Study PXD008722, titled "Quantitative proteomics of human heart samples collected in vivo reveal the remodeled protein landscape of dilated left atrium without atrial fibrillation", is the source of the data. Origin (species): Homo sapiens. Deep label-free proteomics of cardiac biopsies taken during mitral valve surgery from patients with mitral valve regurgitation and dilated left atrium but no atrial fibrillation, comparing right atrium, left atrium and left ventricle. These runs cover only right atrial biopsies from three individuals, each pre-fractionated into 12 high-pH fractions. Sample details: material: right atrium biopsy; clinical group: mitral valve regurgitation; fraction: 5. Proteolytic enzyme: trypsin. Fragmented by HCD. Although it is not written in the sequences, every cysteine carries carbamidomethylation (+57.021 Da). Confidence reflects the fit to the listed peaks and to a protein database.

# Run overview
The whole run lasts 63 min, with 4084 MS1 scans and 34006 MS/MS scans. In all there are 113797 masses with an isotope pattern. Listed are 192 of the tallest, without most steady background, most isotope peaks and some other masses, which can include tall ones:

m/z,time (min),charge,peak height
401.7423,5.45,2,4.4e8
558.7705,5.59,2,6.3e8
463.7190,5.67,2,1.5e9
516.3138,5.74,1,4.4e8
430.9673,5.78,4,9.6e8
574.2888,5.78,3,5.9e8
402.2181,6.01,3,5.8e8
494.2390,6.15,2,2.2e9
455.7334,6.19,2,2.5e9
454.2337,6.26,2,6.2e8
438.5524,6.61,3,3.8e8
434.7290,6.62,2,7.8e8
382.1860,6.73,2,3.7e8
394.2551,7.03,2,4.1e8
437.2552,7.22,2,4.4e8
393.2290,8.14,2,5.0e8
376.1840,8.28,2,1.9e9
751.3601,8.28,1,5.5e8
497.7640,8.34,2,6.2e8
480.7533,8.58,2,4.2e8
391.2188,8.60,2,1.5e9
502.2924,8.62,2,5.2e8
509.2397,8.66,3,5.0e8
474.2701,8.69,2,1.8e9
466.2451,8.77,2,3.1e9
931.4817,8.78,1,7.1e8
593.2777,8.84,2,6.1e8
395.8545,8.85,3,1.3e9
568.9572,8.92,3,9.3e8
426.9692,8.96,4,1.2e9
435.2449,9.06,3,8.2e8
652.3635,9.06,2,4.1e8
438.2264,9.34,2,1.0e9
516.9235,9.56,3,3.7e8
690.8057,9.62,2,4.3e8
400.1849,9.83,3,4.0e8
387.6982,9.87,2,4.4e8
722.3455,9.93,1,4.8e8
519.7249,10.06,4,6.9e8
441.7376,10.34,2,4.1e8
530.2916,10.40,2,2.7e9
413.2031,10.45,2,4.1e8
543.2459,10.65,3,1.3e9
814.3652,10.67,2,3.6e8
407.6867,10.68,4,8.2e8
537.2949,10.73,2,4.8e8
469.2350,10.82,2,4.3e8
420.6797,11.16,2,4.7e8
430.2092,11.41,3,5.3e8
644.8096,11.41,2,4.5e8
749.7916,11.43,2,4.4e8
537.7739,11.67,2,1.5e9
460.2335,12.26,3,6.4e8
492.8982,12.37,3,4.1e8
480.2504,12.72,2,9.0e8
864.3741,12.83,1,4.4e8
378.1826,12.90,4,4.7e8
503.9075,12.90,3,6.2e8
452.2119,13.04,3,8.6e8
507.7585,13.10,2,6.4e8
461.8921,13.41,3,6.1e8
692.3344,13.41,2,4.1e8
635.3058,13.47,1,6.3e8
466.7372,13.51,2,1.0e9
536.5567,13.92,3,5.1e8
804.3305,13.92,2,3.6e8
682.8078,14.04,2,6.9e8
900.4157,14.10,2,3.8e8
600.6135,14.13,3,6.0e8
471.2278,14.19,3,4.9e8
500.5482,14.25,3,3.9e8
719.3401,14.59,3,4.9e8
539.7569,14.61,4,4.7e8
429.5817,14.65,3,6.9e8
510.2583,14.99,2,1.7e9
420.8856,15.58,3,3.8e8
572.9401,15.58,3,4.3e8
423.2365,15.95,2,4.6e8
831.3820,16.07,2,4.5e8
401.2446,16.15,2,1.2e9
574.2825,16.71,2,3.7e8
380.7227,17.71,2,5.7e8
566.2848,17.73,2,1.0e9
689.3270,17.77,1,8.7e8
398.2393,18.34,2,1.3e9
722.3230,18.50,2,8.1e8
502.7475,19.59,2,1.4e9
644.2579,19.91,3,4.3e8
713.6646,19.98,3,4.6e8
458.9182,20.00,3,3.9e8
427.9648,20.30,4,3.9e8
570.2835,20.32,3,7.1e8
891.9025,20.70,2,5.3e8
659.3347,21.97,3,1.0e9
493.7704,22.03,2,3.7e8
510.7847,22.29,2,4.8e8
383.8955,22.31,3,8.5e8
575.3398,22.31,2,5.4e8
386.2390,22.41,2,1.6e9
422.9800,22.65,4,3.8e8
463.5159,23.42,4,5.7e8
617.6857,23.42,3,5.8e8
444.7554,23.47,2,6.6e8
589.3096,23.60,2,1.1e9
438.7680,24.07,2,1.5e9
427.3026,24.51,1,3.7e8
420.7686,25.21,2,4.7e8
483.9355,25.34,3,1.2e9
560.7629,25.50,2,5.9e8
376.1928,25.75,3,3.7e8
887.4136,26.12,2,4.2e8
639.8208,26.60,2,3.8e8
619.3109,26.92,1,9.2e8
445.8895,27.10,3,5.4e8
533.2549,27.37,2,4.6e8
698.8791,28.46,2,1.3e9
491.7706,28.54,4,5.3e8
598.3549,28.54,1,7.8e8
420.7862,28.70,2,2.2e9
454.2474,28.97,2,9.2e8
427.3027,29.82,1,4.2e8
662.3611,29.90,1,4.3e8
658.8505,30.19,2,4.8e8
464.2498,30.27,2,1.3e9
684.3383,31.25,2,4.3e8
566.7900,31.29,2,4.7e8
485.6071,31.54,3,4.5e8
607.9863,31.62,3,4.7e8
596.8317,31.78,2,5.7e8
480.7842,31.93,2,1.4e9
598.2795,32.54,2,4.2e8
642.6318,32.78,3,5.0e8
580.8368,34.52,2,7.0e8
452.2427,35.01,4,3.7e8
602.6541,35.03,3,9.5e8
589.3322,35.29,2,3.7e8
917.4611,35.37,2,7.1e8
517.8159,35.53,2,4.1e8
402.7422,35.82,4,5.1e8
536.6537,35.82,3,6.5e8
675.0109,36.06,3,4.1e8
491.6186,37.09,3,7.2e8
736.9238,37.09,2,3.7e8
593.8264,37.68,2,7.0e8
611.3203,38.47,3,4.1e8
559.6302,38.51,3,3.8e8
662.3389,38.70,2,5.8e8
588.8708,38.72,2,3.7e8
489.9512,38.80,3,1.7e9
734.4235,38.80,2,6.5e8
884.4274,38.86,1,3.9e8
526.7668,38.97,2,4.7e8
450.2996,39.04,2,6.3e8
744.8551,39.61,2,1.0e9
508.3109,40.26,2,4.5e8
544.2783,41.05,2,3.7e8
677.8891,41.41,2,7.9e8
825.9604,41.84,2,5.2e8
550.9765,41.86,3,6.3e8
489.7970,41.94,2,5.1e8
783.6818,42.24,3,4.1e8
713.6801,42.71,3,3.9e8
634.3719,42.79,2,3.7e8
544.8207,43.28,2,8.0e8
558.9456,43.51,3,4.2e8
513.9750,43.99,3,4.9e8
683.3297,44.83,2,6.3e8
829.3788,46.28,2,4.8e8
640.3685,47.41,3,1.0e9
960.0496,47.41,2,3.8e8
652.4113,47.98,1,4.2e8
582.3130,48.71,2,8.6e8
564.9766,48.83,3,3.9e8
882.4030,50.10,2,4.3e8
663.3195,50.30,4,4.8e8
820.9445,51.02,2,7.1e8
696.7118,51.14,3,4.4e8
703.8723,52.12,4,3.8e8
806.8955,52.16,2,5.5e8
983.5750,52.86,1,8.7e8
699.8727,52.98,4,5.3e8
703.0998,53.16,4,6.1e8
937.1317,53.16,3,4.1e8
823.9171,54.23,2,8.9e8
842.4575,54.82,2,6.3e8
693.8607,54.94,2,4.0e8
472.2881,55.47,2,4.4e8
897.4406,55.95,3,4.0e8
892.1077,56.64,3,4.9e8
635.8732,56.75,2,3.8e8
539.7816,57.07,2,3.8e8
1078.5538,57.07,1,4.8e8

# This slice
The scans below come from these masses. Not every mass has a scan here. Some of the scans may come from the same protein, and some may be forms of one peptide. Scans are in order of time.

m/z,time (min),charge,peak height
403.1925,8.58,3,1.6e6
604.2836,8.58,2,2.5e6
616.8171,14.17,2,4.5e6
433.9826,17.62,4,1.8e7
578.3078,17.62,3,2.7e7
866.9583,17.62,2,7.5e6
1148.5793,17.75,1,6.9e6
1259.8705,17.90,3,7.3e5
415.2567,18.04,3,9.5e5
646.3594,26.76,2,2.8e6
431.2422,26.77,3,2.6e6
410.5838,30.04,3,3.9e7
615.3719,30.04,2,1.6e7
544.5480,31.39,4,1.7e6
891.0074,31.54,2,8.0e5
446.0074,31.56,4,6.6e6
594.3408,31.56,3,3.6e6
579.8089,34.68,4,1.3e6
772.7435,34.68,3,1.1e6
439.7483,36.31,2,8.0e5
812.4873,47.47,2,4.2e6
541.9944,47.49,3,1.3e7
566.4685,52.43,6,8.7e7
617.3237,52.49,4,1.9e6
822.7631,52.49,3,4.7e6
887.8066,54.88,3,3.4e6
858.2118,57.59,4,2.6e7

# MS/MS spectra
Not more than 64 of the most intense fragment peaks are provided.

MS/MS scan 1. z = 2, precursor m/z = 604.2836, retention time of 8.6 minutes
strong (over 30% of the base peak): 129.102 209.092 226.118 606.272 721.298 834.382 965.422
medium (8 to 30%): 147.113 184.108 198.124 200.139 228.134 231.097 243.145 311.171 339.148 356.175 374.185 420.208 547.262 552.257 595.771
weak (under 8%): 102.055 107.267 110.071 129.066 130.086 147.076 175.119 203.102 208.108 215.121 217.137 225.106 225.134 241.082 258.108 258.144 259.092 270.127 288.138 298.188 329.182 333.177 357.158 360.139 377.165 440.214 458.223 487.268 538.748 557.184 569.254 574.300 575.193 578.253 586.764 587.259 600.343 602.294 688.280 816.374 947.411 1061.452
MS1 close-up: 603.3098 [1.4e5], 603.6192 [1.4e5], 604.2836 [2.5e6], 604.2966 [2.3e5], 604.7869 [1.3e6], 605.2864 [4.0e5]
Assignment: NKMIDGESGEK (confidence 99%)
Source protein: Voltage-dependent calcium channel subunit alpha-2/delta-1 (CACNA2D1, P54289)
Ions assigned: 147.113 (y_1+) | 333.177 (y_3+) | 420.208 (y_4+) | 606.272 (y_6+) | 721.298 (y_7+) | 834.382 (y_8+) | 965.422 (y_9+) | 547.262 (y_10++) | 243.145 (b_2+) | 374.185 (b_3+) | 487.268 (b_4+) | 602.294 (b_5+) | 1061.452 (b_10+) | 129.102 (y_1-H2O+) | 130.086 (y_1-NH3+) | 258.144 (y_2-H2O+) | 816.374 (y_8-H2O+) | 947.411 (y_9-H2O+) | 538.748 (y_10-NH3++) | 225.134 (b_2-H2O+) | 226.118 (b_2-NH3+) | 356.175 (b_3-H2O+) | 357.158 (b_3-NH3+) | 574.300 (a_5+) | 595.771 (prec-NH3++) | 102.055 (immonium E)

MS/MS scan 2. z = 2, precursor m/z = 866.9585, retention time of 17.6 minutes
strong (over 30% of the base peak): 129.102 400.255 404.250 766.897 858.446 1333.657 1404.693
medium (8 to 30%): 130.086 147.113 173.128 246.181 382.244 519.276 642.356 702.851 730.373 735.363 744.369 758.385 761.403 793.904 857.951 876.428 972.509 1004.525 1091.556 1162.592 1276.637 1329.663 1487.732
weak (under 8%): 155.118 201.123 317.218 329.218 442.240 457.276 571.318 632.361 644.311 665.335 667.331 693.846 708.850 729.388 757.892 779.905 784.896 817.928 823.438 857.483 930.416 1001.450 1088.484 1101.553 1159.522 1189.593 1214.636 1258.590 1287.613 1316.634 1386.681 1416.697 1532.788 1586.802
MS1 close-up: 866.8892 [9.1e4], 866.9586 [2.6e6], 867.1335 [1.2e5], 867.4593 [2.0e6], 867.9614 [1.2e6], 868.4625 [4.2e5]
Assignment: SLKAGNASKDEIDSAVK (confidence 99%)
Source protein: Tryptophan--tRNA ligase, cytoplasmic (WARS1, P23381)
Ions assigned: 147.113 (y_1+) | 246.181 (y_2+) | 317.218 (y_3+) | 404.250 (y_4+) | 519.276 (y_5+) | 632.361 (y_6+) | 761.403 (y_7+) | 876.428 (y_8+) | 1004.525 (y_9+) | 1091.556 (y_10+) | 1162.592 (y_11+) | 1276.637 (y_12+) | 1333.657 (y_13+) | 667.331 (y_13++) | 1404.693 (y_14+) | 702.851 (y_14++) | 1532.788 (y_15+) | 766.897 (y_15++) | 823.438 (y_16++) | 201.123 (b_2+) | 329.218 (b_3+) | 400.255 (b_4+) | 457.276 (b_5+) | 571.318 (b_6+) | 642.356 (b_7+) | 729.388 (b_8+) | 857.483 (b_9+) | 972.509 (b_10+) | 1101.553 (b_11+) | 1214.636 (b_12+) | 1329.663 (b_13+) | 665.335 (b_13++) | 1416.697 (b_14+) | 708.850 (b_14++) | 1487.732 (b_15+) | 744.369 (b_15++) | 1586.802 (b_16+) | 793.904 (b_16++) | 129.102 (y_1-H2O+) | 130.086 (y_1-NH3+) | 1316.634 (y_13-NH3+) | 1386.681 (y_14-H2O+) | 693.846 (y_14-H2O++) | 757.892 (y_15-H2O++) | 758.385 (y_15-NH3++) | 382.244 (b_4-H2O+) | 735.363 (b_15-H2O++) | 784.896 (b_16-H2O++) | 173.128 (a_2+) | 857.951 (prec-H2O++) | 858.446 (prec-NH3++)

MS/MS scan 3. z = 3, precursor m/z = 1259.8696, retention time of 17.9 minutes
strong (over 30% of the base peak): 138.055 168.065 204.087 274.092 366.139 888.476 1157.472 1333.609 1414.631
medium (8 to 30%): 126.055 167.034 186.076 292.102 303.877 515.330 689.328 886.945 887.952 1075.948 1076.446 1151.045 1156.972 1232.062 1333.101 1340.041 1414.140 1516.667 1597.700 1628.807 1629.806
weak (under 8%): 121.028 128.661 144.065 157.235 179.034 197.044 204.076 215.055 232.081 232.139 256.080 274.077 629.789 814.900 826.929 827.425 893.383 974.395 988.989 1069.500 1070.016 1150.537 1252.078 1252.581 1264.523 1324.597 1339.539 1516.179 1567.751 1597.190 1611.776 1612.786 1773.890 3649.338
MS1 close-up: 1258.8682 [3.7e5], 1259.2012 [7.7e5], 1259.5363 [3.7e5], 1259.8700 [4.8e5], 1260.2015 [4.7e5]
Assignment: no confident match

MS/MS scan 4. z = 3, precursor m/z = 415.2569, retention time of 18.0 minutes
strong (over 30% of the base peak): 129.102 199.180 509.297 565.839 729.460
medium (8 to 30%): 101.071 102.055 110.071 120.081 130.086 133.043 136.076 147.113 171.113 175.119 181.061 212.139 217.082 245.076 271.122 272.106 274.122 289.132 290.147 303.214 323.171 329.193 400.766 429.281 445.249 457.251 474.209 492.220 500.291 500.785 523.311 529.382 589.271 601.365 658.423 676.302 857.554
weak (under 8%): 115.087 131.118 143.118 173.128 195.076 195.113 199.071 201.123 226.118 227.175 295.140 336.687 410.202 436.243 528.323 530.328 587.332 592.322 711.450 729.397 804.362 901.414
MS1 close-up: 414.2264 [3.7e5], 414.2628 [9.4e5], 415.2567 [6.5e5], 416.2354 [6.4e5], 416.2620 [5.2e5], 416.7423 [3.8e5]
Assignment: LICKAELIRK (confidence 99%)
Source protein: Dynactin subunit 1 (DCTN1, Q14203)
Ions assigned: 147.113 (y_1+) | 303.214 (y_2+) | 529.382 (y_4+) | 658.423 (y_5+) | 729.460 (y_6+) | 857.554 (y_7+) | 429.281 (y_7++) | 509.297 (y_8++) | 565.839 (y_9++) | 227.175 (b_2+) | 129.102 (y_1-H2O+) | 130.086 (y_1-NH3+) | 711.450 (y_6-H2O+) | 500.291 (y_8-H2O++) | 500.785 (y_8-NH3++) | 199.180 (a_2+) | 274.122 (internal-IC) | 289.132 (internal-CK) | 102.055 (immonium E) | 133.043 (immonium C(cam))

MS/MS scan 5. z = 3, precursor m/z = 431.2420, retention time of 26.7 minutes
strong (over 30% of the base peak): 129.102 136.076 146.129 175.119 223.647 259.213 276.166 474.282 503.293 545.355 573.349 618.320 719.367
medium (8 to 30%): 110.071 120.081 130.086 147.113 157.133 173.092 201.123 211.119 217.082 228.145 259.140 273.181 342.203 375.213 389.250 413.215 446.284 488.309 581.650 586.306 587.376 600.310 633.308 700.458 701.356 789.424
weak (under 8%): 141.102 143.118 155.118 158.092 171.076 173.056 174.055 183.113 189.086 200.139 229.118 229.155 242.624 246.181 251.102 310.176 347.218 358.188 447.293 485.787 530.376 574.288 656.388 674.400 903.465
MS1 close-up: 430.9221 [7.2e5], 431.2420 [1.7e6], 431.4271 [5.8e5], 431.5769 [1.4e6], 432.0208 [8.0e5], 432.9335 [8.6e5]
Assignment: ARFVVTDGGITR (confidence 99%)
Source protein: Voltage-dependent calcium channel subunit alpha-2/delta-1 (CACNA2D1, P54289)
Ions assigned: 175.119 (y_1+) | 276.166 (y_2+) | 389.250 (y_3+) | 503.293 (y_5+) | 618.320 (y_6+) | 719.367 (y_7+) | 228.145 (b_2+) | 375.213 (b_3+) | 474.282 (b_4+) | 573.349 (b_5+) | 674.400 (b_6+) | 789.424 (b_7+) | 903.465 (b_9+) | 158.092 (y_1-NH3+) | 259.140 (y_2-NH3+) | 600.310 (y_6-H2O+) | 701.356 (y_7-H2O+) | 211.119 (b_2-NH3+) | 358.188 (b_3-NH3+) | 656.388 (b_6-H2O+) | 347.218 (a_3+) | 446.284 (a_4+) | 545.355 (a_5+) | 173.056 (internal-DG) | 183.113 (internal-VT-H2O) | 189.086 (internal-TD-CO) | 201.123 (internal-VT) | 217.082 (internal-TD) | 120.081 (immonium F)

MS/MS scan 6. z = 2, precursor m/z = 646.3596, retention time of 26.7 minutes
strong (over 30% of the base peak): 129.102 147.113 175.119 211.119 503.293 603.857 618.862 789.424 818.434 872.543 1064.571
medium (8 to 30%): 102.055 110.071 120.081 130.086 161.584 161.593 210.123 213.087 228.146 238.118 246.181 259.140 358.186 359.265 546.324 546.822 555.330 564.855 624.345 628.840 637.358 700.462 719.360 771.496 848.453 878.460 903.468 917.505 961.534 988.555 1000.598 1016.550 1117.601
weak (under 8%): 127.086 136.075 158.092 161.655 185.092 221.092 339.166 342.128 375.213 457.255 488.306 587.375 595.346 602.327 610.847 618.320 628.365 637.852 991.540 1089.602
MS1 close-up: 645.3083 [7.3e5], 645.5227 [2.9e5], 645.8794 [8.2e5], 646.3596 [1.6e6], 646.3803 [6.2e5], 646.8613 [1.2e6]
The same neutral mass as scan 5, at another charge and at about the same time. Recurring here: scan 5's b_2+, b_3+, b_7+, b_9+, y_1+, y_5+, y_6+ and y_7+.
Assignment: ARFVVTDGGITR (confidence 99%)
Source protein: Voltage-dependent calcium channel subunit alpha-2/delta-1 (CACNA2D1, P54289)
Ions assigned: 175.119 (y_1+) | 503.293 (y_5+) | 618.320 (y_6+) | 719.360 (y_7+) | 818.434 (y_8+) | 917.505 (y_9+) | 1064.571 (y_10+) | 228.146 (b_2+) | 375.213 (b_3+) | 789.424 (b_7+) | 903.468 (b_9+) | 1016.550 (b_10+) | 1117.601 (b_11+) | 158.092 (y_1-NH3+) | 259.140 (y_2-NH3+) | 602.327 (y_11-NH3++) | 211.119 (b_2-NH3+) | 358.186 (b_3-NH3+) | 457.255 (b_4-NH3+) | 988.555 (a_10+) | 1089.602 (a_11+) | 637.358 (prec-H2O++) | 120.081 (immonium F)

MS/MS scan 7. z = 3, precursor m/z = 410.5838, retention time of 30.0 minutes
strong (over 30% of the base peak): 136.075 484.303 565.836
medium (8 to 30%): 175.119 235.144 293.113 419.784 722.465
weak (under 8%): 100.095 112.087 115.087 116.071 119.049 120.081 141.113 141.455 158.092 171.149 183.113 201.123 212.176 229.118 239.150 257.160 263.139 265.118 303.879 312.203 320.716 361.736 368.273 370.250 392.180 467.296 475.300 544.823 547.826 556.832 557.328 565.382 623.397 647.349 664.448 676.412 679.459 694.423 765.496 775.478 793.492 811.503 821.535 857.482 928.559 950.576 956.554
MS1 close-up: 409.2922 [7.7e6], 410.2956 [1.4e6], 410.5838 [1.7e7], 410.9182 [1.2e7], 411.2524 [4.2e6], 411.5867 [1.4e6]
Assignment: VYEVVRPLVR (confidence 99%)
Source protein: Protein unc-45 homolog B (UNC45B, Q8IWX7)
Ions assigned: 175.119 (y_1+) | 320.716 (y_5++) | 370.250 (y_6++) | 419.784 (y_7++) | 484.303 (y_8++) | 565.836 (y_9++) | 263.139 (b_2+) | 392.180 (b_3+) | 956.554 (b_8+) | 158.092 (y_1-NH3+) | 257.160 (y_2-NH3+) | 467.296 (y_4-NH3+) | 623.397 (y_5-NH3+) | 312.203 (y_5-NH3++) | 722.465 (y_6-NH3+) | 361.736 (y_6-NH3++) | 821.535 (y_7-NH3+) | 950.576 (y_8-NH3+) | 475.300 (y_8-H2O++) | 556.832 (y_9-H2O++) | 557.328 (y_9-NH3++) | 235.144 (a_2+) | 928.559 (a_8+) | 201.123 (internal-EV-CO) | 229.118 (internal-EV) | 265.118 (internal-YE-CO) | 293.113 (internal-YE) | 112.087 (immonium R-NH3) | 136.075 (immonium Y)

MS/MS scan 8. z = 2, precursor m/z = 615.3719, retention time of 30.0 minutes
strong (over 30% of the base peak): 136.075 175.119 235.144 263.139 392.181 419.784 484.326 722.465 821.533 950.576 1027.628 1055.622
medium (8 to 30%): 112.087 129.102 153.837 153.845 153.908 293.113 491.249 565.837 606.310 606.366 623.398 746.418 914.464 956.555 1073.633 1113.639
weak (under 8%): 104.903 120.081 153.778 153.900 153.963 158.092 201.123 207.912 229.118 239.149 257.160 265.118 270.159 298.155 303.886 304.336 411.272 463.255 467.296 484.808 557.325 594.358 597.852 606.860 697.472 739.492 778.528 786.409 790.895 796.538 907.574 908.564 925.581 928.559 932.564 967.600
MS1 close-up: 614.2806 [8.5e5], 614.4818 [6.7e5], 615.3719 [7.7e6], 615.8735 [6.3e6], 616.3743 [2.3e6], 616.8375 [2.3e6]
The same neutral mass as scan 7, in a different charge state and at about the same time. Recurring here: scan 7's b_2+, b_3+, b_8+, y_1+, y_7++ and y_9++.
Assignment: VYEVVRPLVR (confidence 99%)
Source protein: Protein unc-45 homolog B (UNC45B, Q8IWX7)
Ions assigned: 175.119 (y_1+) | 484.326 (y_4+) | 739.492 (y_6+) | 419.784 (y_7++) | 967.600 (y_8+) | 565.837 (y_9++) | 263.139 (b_2+) | 392.181 (b_3+) | 491.249 (b_4+) | 746.418 (b_6+) | 956.555 (b_8+) | 1055.622 (b_9+) | 158.092 (y_1-NH3+) | 257.160 (y_2-NH3+) | 467.296 (y_4-NH3+) | 623.398 (y_5-NH3+) | 722.465 (y_6-NH3+) | 821.533 (y_7-NH3+) | 411.272 (y_7-NH3++) | 950.576 (y_8-NH3+) | 1113.639 (y_9-NH3+) | 557.325 (y_9-NH3++) | 235.144 (a_2+) | 463.255 (a_4+) | 928.559 (a_8+) | 1027.628 (a_9+) | 606.366 (prec-H2O++) | 606.860 (prec-NH3++) | 201.123 (internal-EV-CO) | 229.118 (internal-EV) | 265.118 (internal-YE-CO) | 293.113 (internal-YE) | 112.087 (immonium R-NH3) | 136.075 (immonium Y)

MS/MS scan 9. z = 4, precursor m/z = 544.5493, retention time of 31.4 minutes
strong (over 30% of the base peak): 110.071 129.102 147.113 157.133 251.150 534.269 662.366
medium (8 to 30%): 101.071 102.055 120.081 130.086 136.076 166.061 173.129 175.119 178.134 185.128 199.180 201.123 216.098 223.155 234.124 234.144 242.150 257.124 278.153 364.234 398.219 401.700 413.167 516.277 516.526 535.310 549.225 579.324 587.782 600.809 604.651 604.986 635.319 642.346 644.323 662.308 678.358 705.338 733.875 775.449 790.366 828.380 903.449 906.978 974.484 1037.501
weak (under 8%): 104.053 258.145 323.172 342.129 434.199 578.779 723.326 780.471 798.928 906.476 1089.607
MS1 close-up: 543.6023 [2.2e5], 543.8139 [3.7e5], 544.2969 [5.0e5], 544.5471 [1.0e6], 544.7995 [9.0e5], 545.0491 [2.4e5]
Assignment: LHISQLQHENSILKGAQMK (confidence 99%)
Source protein: Dynactin subunit 1 (DCTN1, Q14203)
Ions assigned: 147.113 (y_1+) | 278.153 (y_2+) | 534.269 (y_5+) | 662.366 (y_6+) | 775.449 (y_7+) | 1089.607 (y_10+) | 678.358 (y_12++) | 798.928 (y_14++) | 906.476 (y_16++) | 604.651 (y_16+++) | 642.346 (y_17+++) | 516.277 (y_18++++) | 251.150 (b_2+) | 364.234 (b_3+) | 579.324 (b_5+) | 600.809 (b_10++) | 644.323 (b_11++) | 129.102 (y_1-H2O+) | 130.086 (y_1-NH3+) | 323.172 (y_6-NH3++) | 733.875 (y_13-NH3++) | 635.319 (b_11-H2O++) | 223.155 (a_2+) | 173.129 (internal-IS-CO) | 201.123 (internal-IS) | 216.098 (internal-SQ) | 242.150 (internal-QL) | 257.124 (internal-GAQ) | 101.071 (immonium Q) | 102.055 (immonium E) | 104.053 (immonium M) | 110.071 (immonium H) | 516.526 (y_18++++ 13C) | 604.986 (y_16+++ 13C) | 906.978 (y_16++ 13C)

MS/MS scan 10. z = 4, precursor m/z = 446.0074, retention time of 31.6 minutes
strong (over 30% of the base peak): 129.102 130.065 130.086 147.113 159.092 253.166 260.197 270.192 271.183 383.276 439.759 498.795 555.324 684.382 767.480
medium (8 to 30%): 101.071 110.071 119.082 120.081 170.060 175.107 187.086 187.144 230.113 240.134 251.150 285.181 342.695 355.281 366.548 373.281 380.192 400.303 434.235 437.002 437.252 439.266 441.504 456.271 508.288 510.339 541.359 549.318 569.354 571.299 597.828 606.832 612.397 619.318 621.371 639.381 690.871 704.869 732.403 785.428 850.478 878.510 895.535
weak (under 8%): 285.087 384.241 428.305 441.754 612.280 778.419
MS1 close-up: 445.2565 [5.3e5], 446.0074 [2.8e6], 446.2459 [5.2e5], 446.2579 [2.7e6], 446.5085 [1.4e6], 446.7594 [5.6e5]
Assignment: LRIWDTTQKEHLLK (confidence 99%)
Source protein: WD repeat-containing protein 1 (WDR1, O75083)
Ions assigned: 147.113 (y_1+) | 260.197 (y_2+) | 373.281 (y_3+) | 187.144 (y_3++) | 510.339 (y_4+) | 639.381 (y_5+) | 767.480 (y_6+) | 384.241 (y_6++) | 895.535 (y_7+) | 498.795 (y_8++) | 549.318 (y_9++) | 366.548 (y_9+++) | 606.832 (y_10++) | 270.192 (b_2+) | 383.276 (b_3+) | 569.354 (b_4+) | 285.181 (b_4++) | 684.382 (b_5+) | 342.695 (b_5++) | 785.428 (b_6+) | 704.869 (b_11++) | 129.102 (y_1-H2O+) | 130.086 (y_1-NH3+) | 621.371 (y_5-H2O+) | 878.510 (y_7-NH3+) | 439.266 (y_7-H2O++) | 439.759 (y_7-NH3++) | 597.828 (y_10-H2O++) | 690.871 (y_11-H2O++) | 253.166 (b_2-NH3+) | 355.281 (a_3+) | 541.359 (a_4+) | 441.504 (prec-H2O++++) | 441.754 (prec-NH3++++) | 230.113 (internal-TQ) | 251.150 (internal-HL) | 380.192 (internal-EHL) | 456.271 (internal-RIW) | 508.288 (internal-KEHL) | 571.299 (internal-RIWD) | 101.071 (immonium Q) | 110.071 (immonium H) | 159.092 (immonium W)

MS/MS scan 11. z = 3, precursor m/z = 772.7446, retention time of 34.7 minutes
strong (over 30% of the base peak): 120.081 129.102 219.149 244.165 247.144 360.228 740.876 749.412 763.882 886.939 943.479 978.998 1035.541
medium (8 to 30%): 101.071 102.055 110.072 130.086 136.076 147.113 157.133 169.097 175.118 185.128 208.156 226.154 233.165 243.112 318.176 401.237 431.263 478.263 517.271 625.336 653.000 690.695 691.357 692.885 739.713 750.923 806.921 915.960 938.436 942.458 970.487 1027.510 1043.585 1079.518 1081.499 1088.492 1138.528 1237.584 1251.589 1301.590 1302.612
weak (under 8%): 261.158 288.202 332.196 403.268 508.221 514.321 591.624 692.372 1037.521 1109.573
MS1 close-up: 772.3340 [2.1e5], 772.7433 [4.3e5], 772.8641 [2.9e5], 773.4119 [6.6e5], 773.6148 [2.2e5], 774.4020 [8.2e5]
Assignment: VFLALCDNPKDRGTIVAQGGGK (confidence 99%)
Source protein: Protein unc-45 homolog B (UNC45B, Q8IWX7)
Ions assigned: 147.113 (y_1+) | 261.158 (y_3+) | 318.176 (y_4+) | 517.271 (y_6+) | 1043.585 (y_11+) | 749.412 (y_15++) | 806.921 (y_16++) | 886.939 (y_17++) | 943.479 (y_18++) | 978.998 (y_19++) | 653.000 (y_19+++) | 1035.541 (y_20++) | 690.695 (y_20+++) | 247.144 (b_2+) | 360.228 (b_3+) | 431.263 (b_4+) | 129.102 (y_1-H2O+) | 130.086 (y_1-NH3+) | 970.487 (y_19-NH3++) | 219.149 (a_2+) | 403.268 (a_4+) | 157.133 (internal-LA-CO) | 185.128 (internal-LA) | 226.154 (internal-PK) | 332.196 (internal-FLA) | 101.071 (immonium Q) | 120.081 (immonium F)

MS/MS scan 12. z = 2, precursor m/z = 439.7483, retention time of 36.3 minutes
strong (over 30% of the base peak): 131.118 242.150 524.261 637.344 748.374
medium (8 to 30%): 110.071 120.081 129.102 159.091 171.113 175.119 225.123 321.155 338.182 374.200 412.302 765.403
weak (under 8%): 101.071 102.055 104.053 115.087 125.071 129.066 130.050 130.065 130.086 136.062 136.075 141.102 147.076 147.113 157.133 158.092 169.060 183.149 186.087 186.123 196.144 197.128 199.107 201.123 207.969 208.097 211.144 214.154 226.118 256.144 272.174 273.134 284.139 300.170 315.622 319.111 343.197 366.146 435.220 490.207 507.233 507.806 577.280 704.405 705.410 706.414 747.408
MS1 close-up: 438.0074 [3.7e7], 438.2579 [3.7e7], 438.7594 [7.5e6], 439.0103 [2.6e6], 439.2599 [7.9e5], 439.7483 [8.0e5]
Assignment: unknown

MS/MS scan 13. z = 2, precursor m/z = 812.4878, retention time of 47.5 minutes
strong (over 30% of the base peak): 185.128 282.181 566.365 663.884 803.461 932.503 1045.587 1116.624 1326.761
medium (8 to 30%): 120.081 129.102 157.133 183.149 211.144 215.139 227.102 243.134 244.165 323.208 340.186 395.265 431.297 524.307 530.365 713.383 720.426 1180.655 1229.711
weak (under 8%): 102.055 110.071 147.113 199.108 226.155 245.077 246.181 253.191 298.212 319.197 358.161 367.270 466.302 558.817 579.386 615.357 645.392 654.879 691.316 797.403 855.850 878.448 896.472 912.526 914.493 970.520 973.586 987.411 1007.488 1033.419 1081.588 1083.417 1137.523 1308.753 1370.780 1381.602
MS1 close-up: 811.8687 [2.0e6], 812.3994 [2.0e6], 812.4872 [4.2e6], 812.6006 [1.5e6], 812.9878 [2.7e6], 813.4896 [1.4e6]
Assignment: ALIPLALEGTDVGKVK (confidence 99%)
Source protein: Protein unc-45 homolog B (UNC45B, Q8IWX7)
Ions assigned: 147.113 (y_1+) | 246.181 (y_2+) | 431.297 (y_4+) | 530.365 (y_5+) | 645.392 (y_6+) | 803.461 (y_8+) | 932.503 (y_9+) | 1045.587 (y_10+) | 1116.624 (y_11+) | 558.817 (y_11++) | 1229.711 (y_12+) | 615.357 (y_12++) | 1326.761 (y_13+) | 663.884 (y_13++) | 720.426 (y_14++) | 185.128 (b_2+) | 298.212 (b_3+) | 395.265 (b_4+) | 579.386 (b_6+) | 129.102 (y_1-H2O+) | 914.493 (y_9-H2O+) | 1308.753 (y_13-H2O+) | 654.879 (y_13-H2O++) | 157.133 (a_2+) | 367.270 (a_4+) | 183.149 (internal-IP-CO) | 211.144 (internal-IP) | 215.139 (internal-LE-CO) | 243.134 (internal-LE) | 282.181 (internal-PLA) | 524.307 (internal-PLALE) | 102.055 (immonium E)

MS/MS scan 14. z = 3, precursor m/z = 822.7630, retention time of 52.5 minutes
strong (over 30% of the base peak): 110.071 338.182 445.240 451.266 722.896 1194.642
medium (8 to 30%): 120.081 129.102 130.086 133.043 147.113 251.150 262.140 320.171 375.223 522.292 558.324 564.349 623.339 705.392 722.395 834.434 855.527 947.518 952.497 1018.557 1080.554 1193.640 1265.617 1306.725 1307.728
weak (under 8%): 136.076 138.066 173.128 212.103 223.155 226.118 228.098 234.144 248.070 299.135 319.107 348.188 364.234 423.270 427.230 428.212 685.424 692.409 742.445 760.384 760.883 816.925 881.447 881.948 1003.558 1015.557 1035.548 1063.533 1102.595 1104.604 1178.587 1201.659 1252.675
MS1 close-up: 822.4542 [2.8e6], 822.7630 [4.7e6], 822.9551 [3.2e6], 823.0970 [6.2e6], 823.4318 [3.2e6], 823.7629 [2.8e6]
Assignment: KKLDSLGLCSVSCALEFIPNSK (confidence 99%)
Source protein: Translational activator of cytochrome c oxidase 1 (TACO1, Q9BSH4)
Ions assigned: 147.113 (y_1+) | 234.144 (y_2+) | 348.188 (y_3+) | 445.240 (y_4+) | 558.324 (y_5+) | 705.392 (y_6+) | 834.434 (y_7+) | 947.518 (y_8+) | 1018.557 (y_9+) | 1178.587 (y_10+) | 1265.617 (y_11+) | 129.102 (b_2++) | 685.424 (b_6+) | 742.445 (b_7+) | 855.527 (b_8+) | 1015.557 (b_9+) | 1102.595 (b_10+) | 1201.659 (b_11+) | 760.384 (b_14++) | 816.925 (b_15++) | 881.447 (b_16++) | 130.086 (y_1-NH3+) | 427.230 (y_4-H2O+) | 428.212 (y_4-NH3+) | 299.135 (internal-PNS) | 319.107 (internal-SCA) | 120.081 (immonium F) | 133.043 (immonium C(cam)) | 760.883 (b_14++ 13C) | 881.948 (b_16++ 13C)

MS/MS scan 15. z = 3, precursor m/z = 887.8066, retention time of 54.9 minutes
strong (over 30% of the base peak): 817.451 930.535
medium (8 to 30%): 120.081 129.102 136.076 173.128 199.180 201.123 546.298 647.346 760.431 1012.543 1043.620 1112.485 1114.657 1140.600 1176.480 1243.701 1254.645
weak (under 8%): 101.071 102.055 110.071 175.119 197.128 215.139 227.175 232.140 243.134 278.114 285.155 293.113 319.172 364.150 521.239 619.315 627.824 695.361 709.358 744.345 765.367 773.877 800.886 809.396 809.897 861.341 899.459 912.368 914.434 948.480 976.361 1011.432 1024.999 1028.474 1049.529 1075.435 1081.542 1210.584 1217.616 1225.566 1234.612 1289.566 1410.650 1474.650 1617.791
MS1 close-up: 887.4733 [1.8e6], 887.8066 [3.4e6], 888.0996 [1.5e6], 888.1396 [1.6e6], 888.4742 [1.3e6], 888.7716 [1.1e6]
Assignment: LLDTQRDGLQNYEALLGLTNLSGR selected as M+1 (confidence 99%)
Source protein: Protein unc-45 homolog B (UNC45B, Q8IWX7)
Ions assigned: 175.119 (y_1+) | 232.140 (y_2+) | 319.172 (y_3+) | 546.298 (y_5+) | 647.346 (y_6+) | 760.431 (y_7+) | 817.451 (y_8+) | 930.535 (y_9+) | 1043.620 (y_10+) | 1114.657 (y_11+) | 1243.701 (y_12+) | 1217.616 (y_22++) | 227.175 (b_2+) | 899.459 (b_8+) | 1012.543 (b_9+) | 1140.600 (b_10+) | 1254.645 (b_11+) | 627.824 (b_11++) | 709.358 (b_12++) | 773.877 (b_13++) | 1617.791 (b_14+) | 809.396 (b_14++) | 619.315 (b_11-NH3++) | 765.367 (b_13-NH3++) | 800.886 (b_14-NH3++) | 199.180 (a_2+) | 173.128 (internal-LS-CO) | 197.128 (internal-LT-H2O) | 201.123 (internal-LS) | 215.139 (internal-LT) | 278.114 (internal-NY) | 293.113 (internal-YE) | 364.150 (internal-YEA) | 101.071 (immonium Q) | 102.055 (immonium E) | 136.076 (immonium Y) | 809.897 (b_14++ 13C)

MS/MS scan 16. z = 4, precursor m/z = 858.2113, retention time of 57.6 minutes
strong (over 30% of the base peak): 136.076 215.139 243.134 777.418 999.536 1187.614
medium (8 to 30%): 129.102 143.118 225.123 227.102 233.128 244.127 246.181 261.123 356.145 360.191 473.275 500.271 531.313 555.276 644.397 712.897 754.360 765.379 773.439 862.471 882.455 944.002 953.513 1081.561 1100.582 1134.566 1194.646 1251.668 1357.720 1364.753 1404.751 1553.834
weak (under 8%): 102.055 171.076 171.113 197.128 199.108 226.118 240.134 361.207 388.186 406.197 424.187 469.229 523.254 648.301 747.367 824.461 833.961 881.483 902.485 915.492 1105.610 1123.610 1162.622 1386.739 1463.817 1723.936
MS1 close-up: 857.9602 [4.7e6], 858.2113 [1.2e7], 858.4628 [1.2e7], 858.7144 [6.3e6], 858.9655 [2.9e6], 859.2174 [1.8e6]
Assignment: unidentified

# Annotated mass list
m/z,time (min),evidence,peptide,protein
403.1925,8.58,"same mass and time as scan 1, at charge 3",NKMIDGESGEK,CACNA2D1
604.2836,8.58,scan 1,NKMIDGESGEK,CACNA2D1
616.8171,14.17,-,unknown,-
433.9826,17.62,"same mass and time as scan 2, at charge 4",SLKAGNASKDEIDSAVK,WARS1
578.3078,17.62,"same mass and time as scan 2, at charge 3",SLKAGNASKDEIDSAVK,WARS1
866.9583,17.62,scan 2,SLKAGNASKDEIDSAVK,WARS1
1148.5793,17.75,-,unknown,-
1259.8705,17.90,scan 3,unknown,-
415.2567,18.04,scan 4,LICKAELIRK,DCTN1
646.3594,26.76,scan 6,ARFVVTDGGITR,CACNA2D1
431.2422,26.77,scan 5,ARFVVTDGGITR,CACNA2D1
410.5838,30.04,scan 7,VYEVVRPLVR,UNC45B
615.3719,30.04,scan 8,VYEVVRPLVR,UNC45B
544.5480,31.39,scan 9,LHISQLQHENSILKGAQMK,DCTN1
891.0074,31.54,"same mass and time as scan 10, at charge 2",LRIWDTTQKEHLLK,WDR1
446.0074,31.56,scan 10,LRIWDTTQKEHLLK,WDR1
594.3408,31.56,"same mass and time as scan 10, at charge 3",LRIWDTTQKEHLLK,WDR1
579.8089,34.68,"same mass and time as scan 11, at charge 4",VFLALCDNPKDRGTIVAQGGGK,UNC45B
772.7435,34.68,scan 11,VFLALCDNPKDRGTIVAQGGGK,UNC45B
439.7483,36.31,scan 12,unknown,-
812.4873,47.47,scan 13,ALIPLALEGTDVGKVK,UNC45B
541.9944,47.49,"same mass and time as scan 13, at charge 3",ALIPLALEGTDVGKVK,UNC45B
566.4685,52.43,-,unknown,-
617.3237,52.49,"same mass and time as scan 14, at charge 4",KKLDSLGLCSVSCALEFIPNSK,TACO1
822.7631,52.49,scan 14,KKLDSLGLCSVSCALEFIPNSK,TACO1
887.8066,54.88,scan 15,LLDTQRDGLQNYEALLGLTNLSGR selected as M+1,UNC45B
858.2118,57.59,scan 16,unknown,-

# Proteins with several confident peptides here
- Scans 1, 5 and 6: 2 peptides of Voltage-dependent calcium channel subunit alpha-2/delta-1 (CACNA2D1, P54289). These scans cover residues 576-586 and 731-742 of its 1103 residues.
- Scans 4 and 9: 2 peptides of Dynactin subunit 1 (DCTN1, Q14203). These scans cover residues 615-624 and 1102-1120 of its 1278 residues.
- Scans 7, 8, 11, 13 and 15: 4 peptides of Protein unc-45 homolog B (UNC45B, Q8IWX7). These scans cover residues 656-693 and 716-749 of its 931 residues.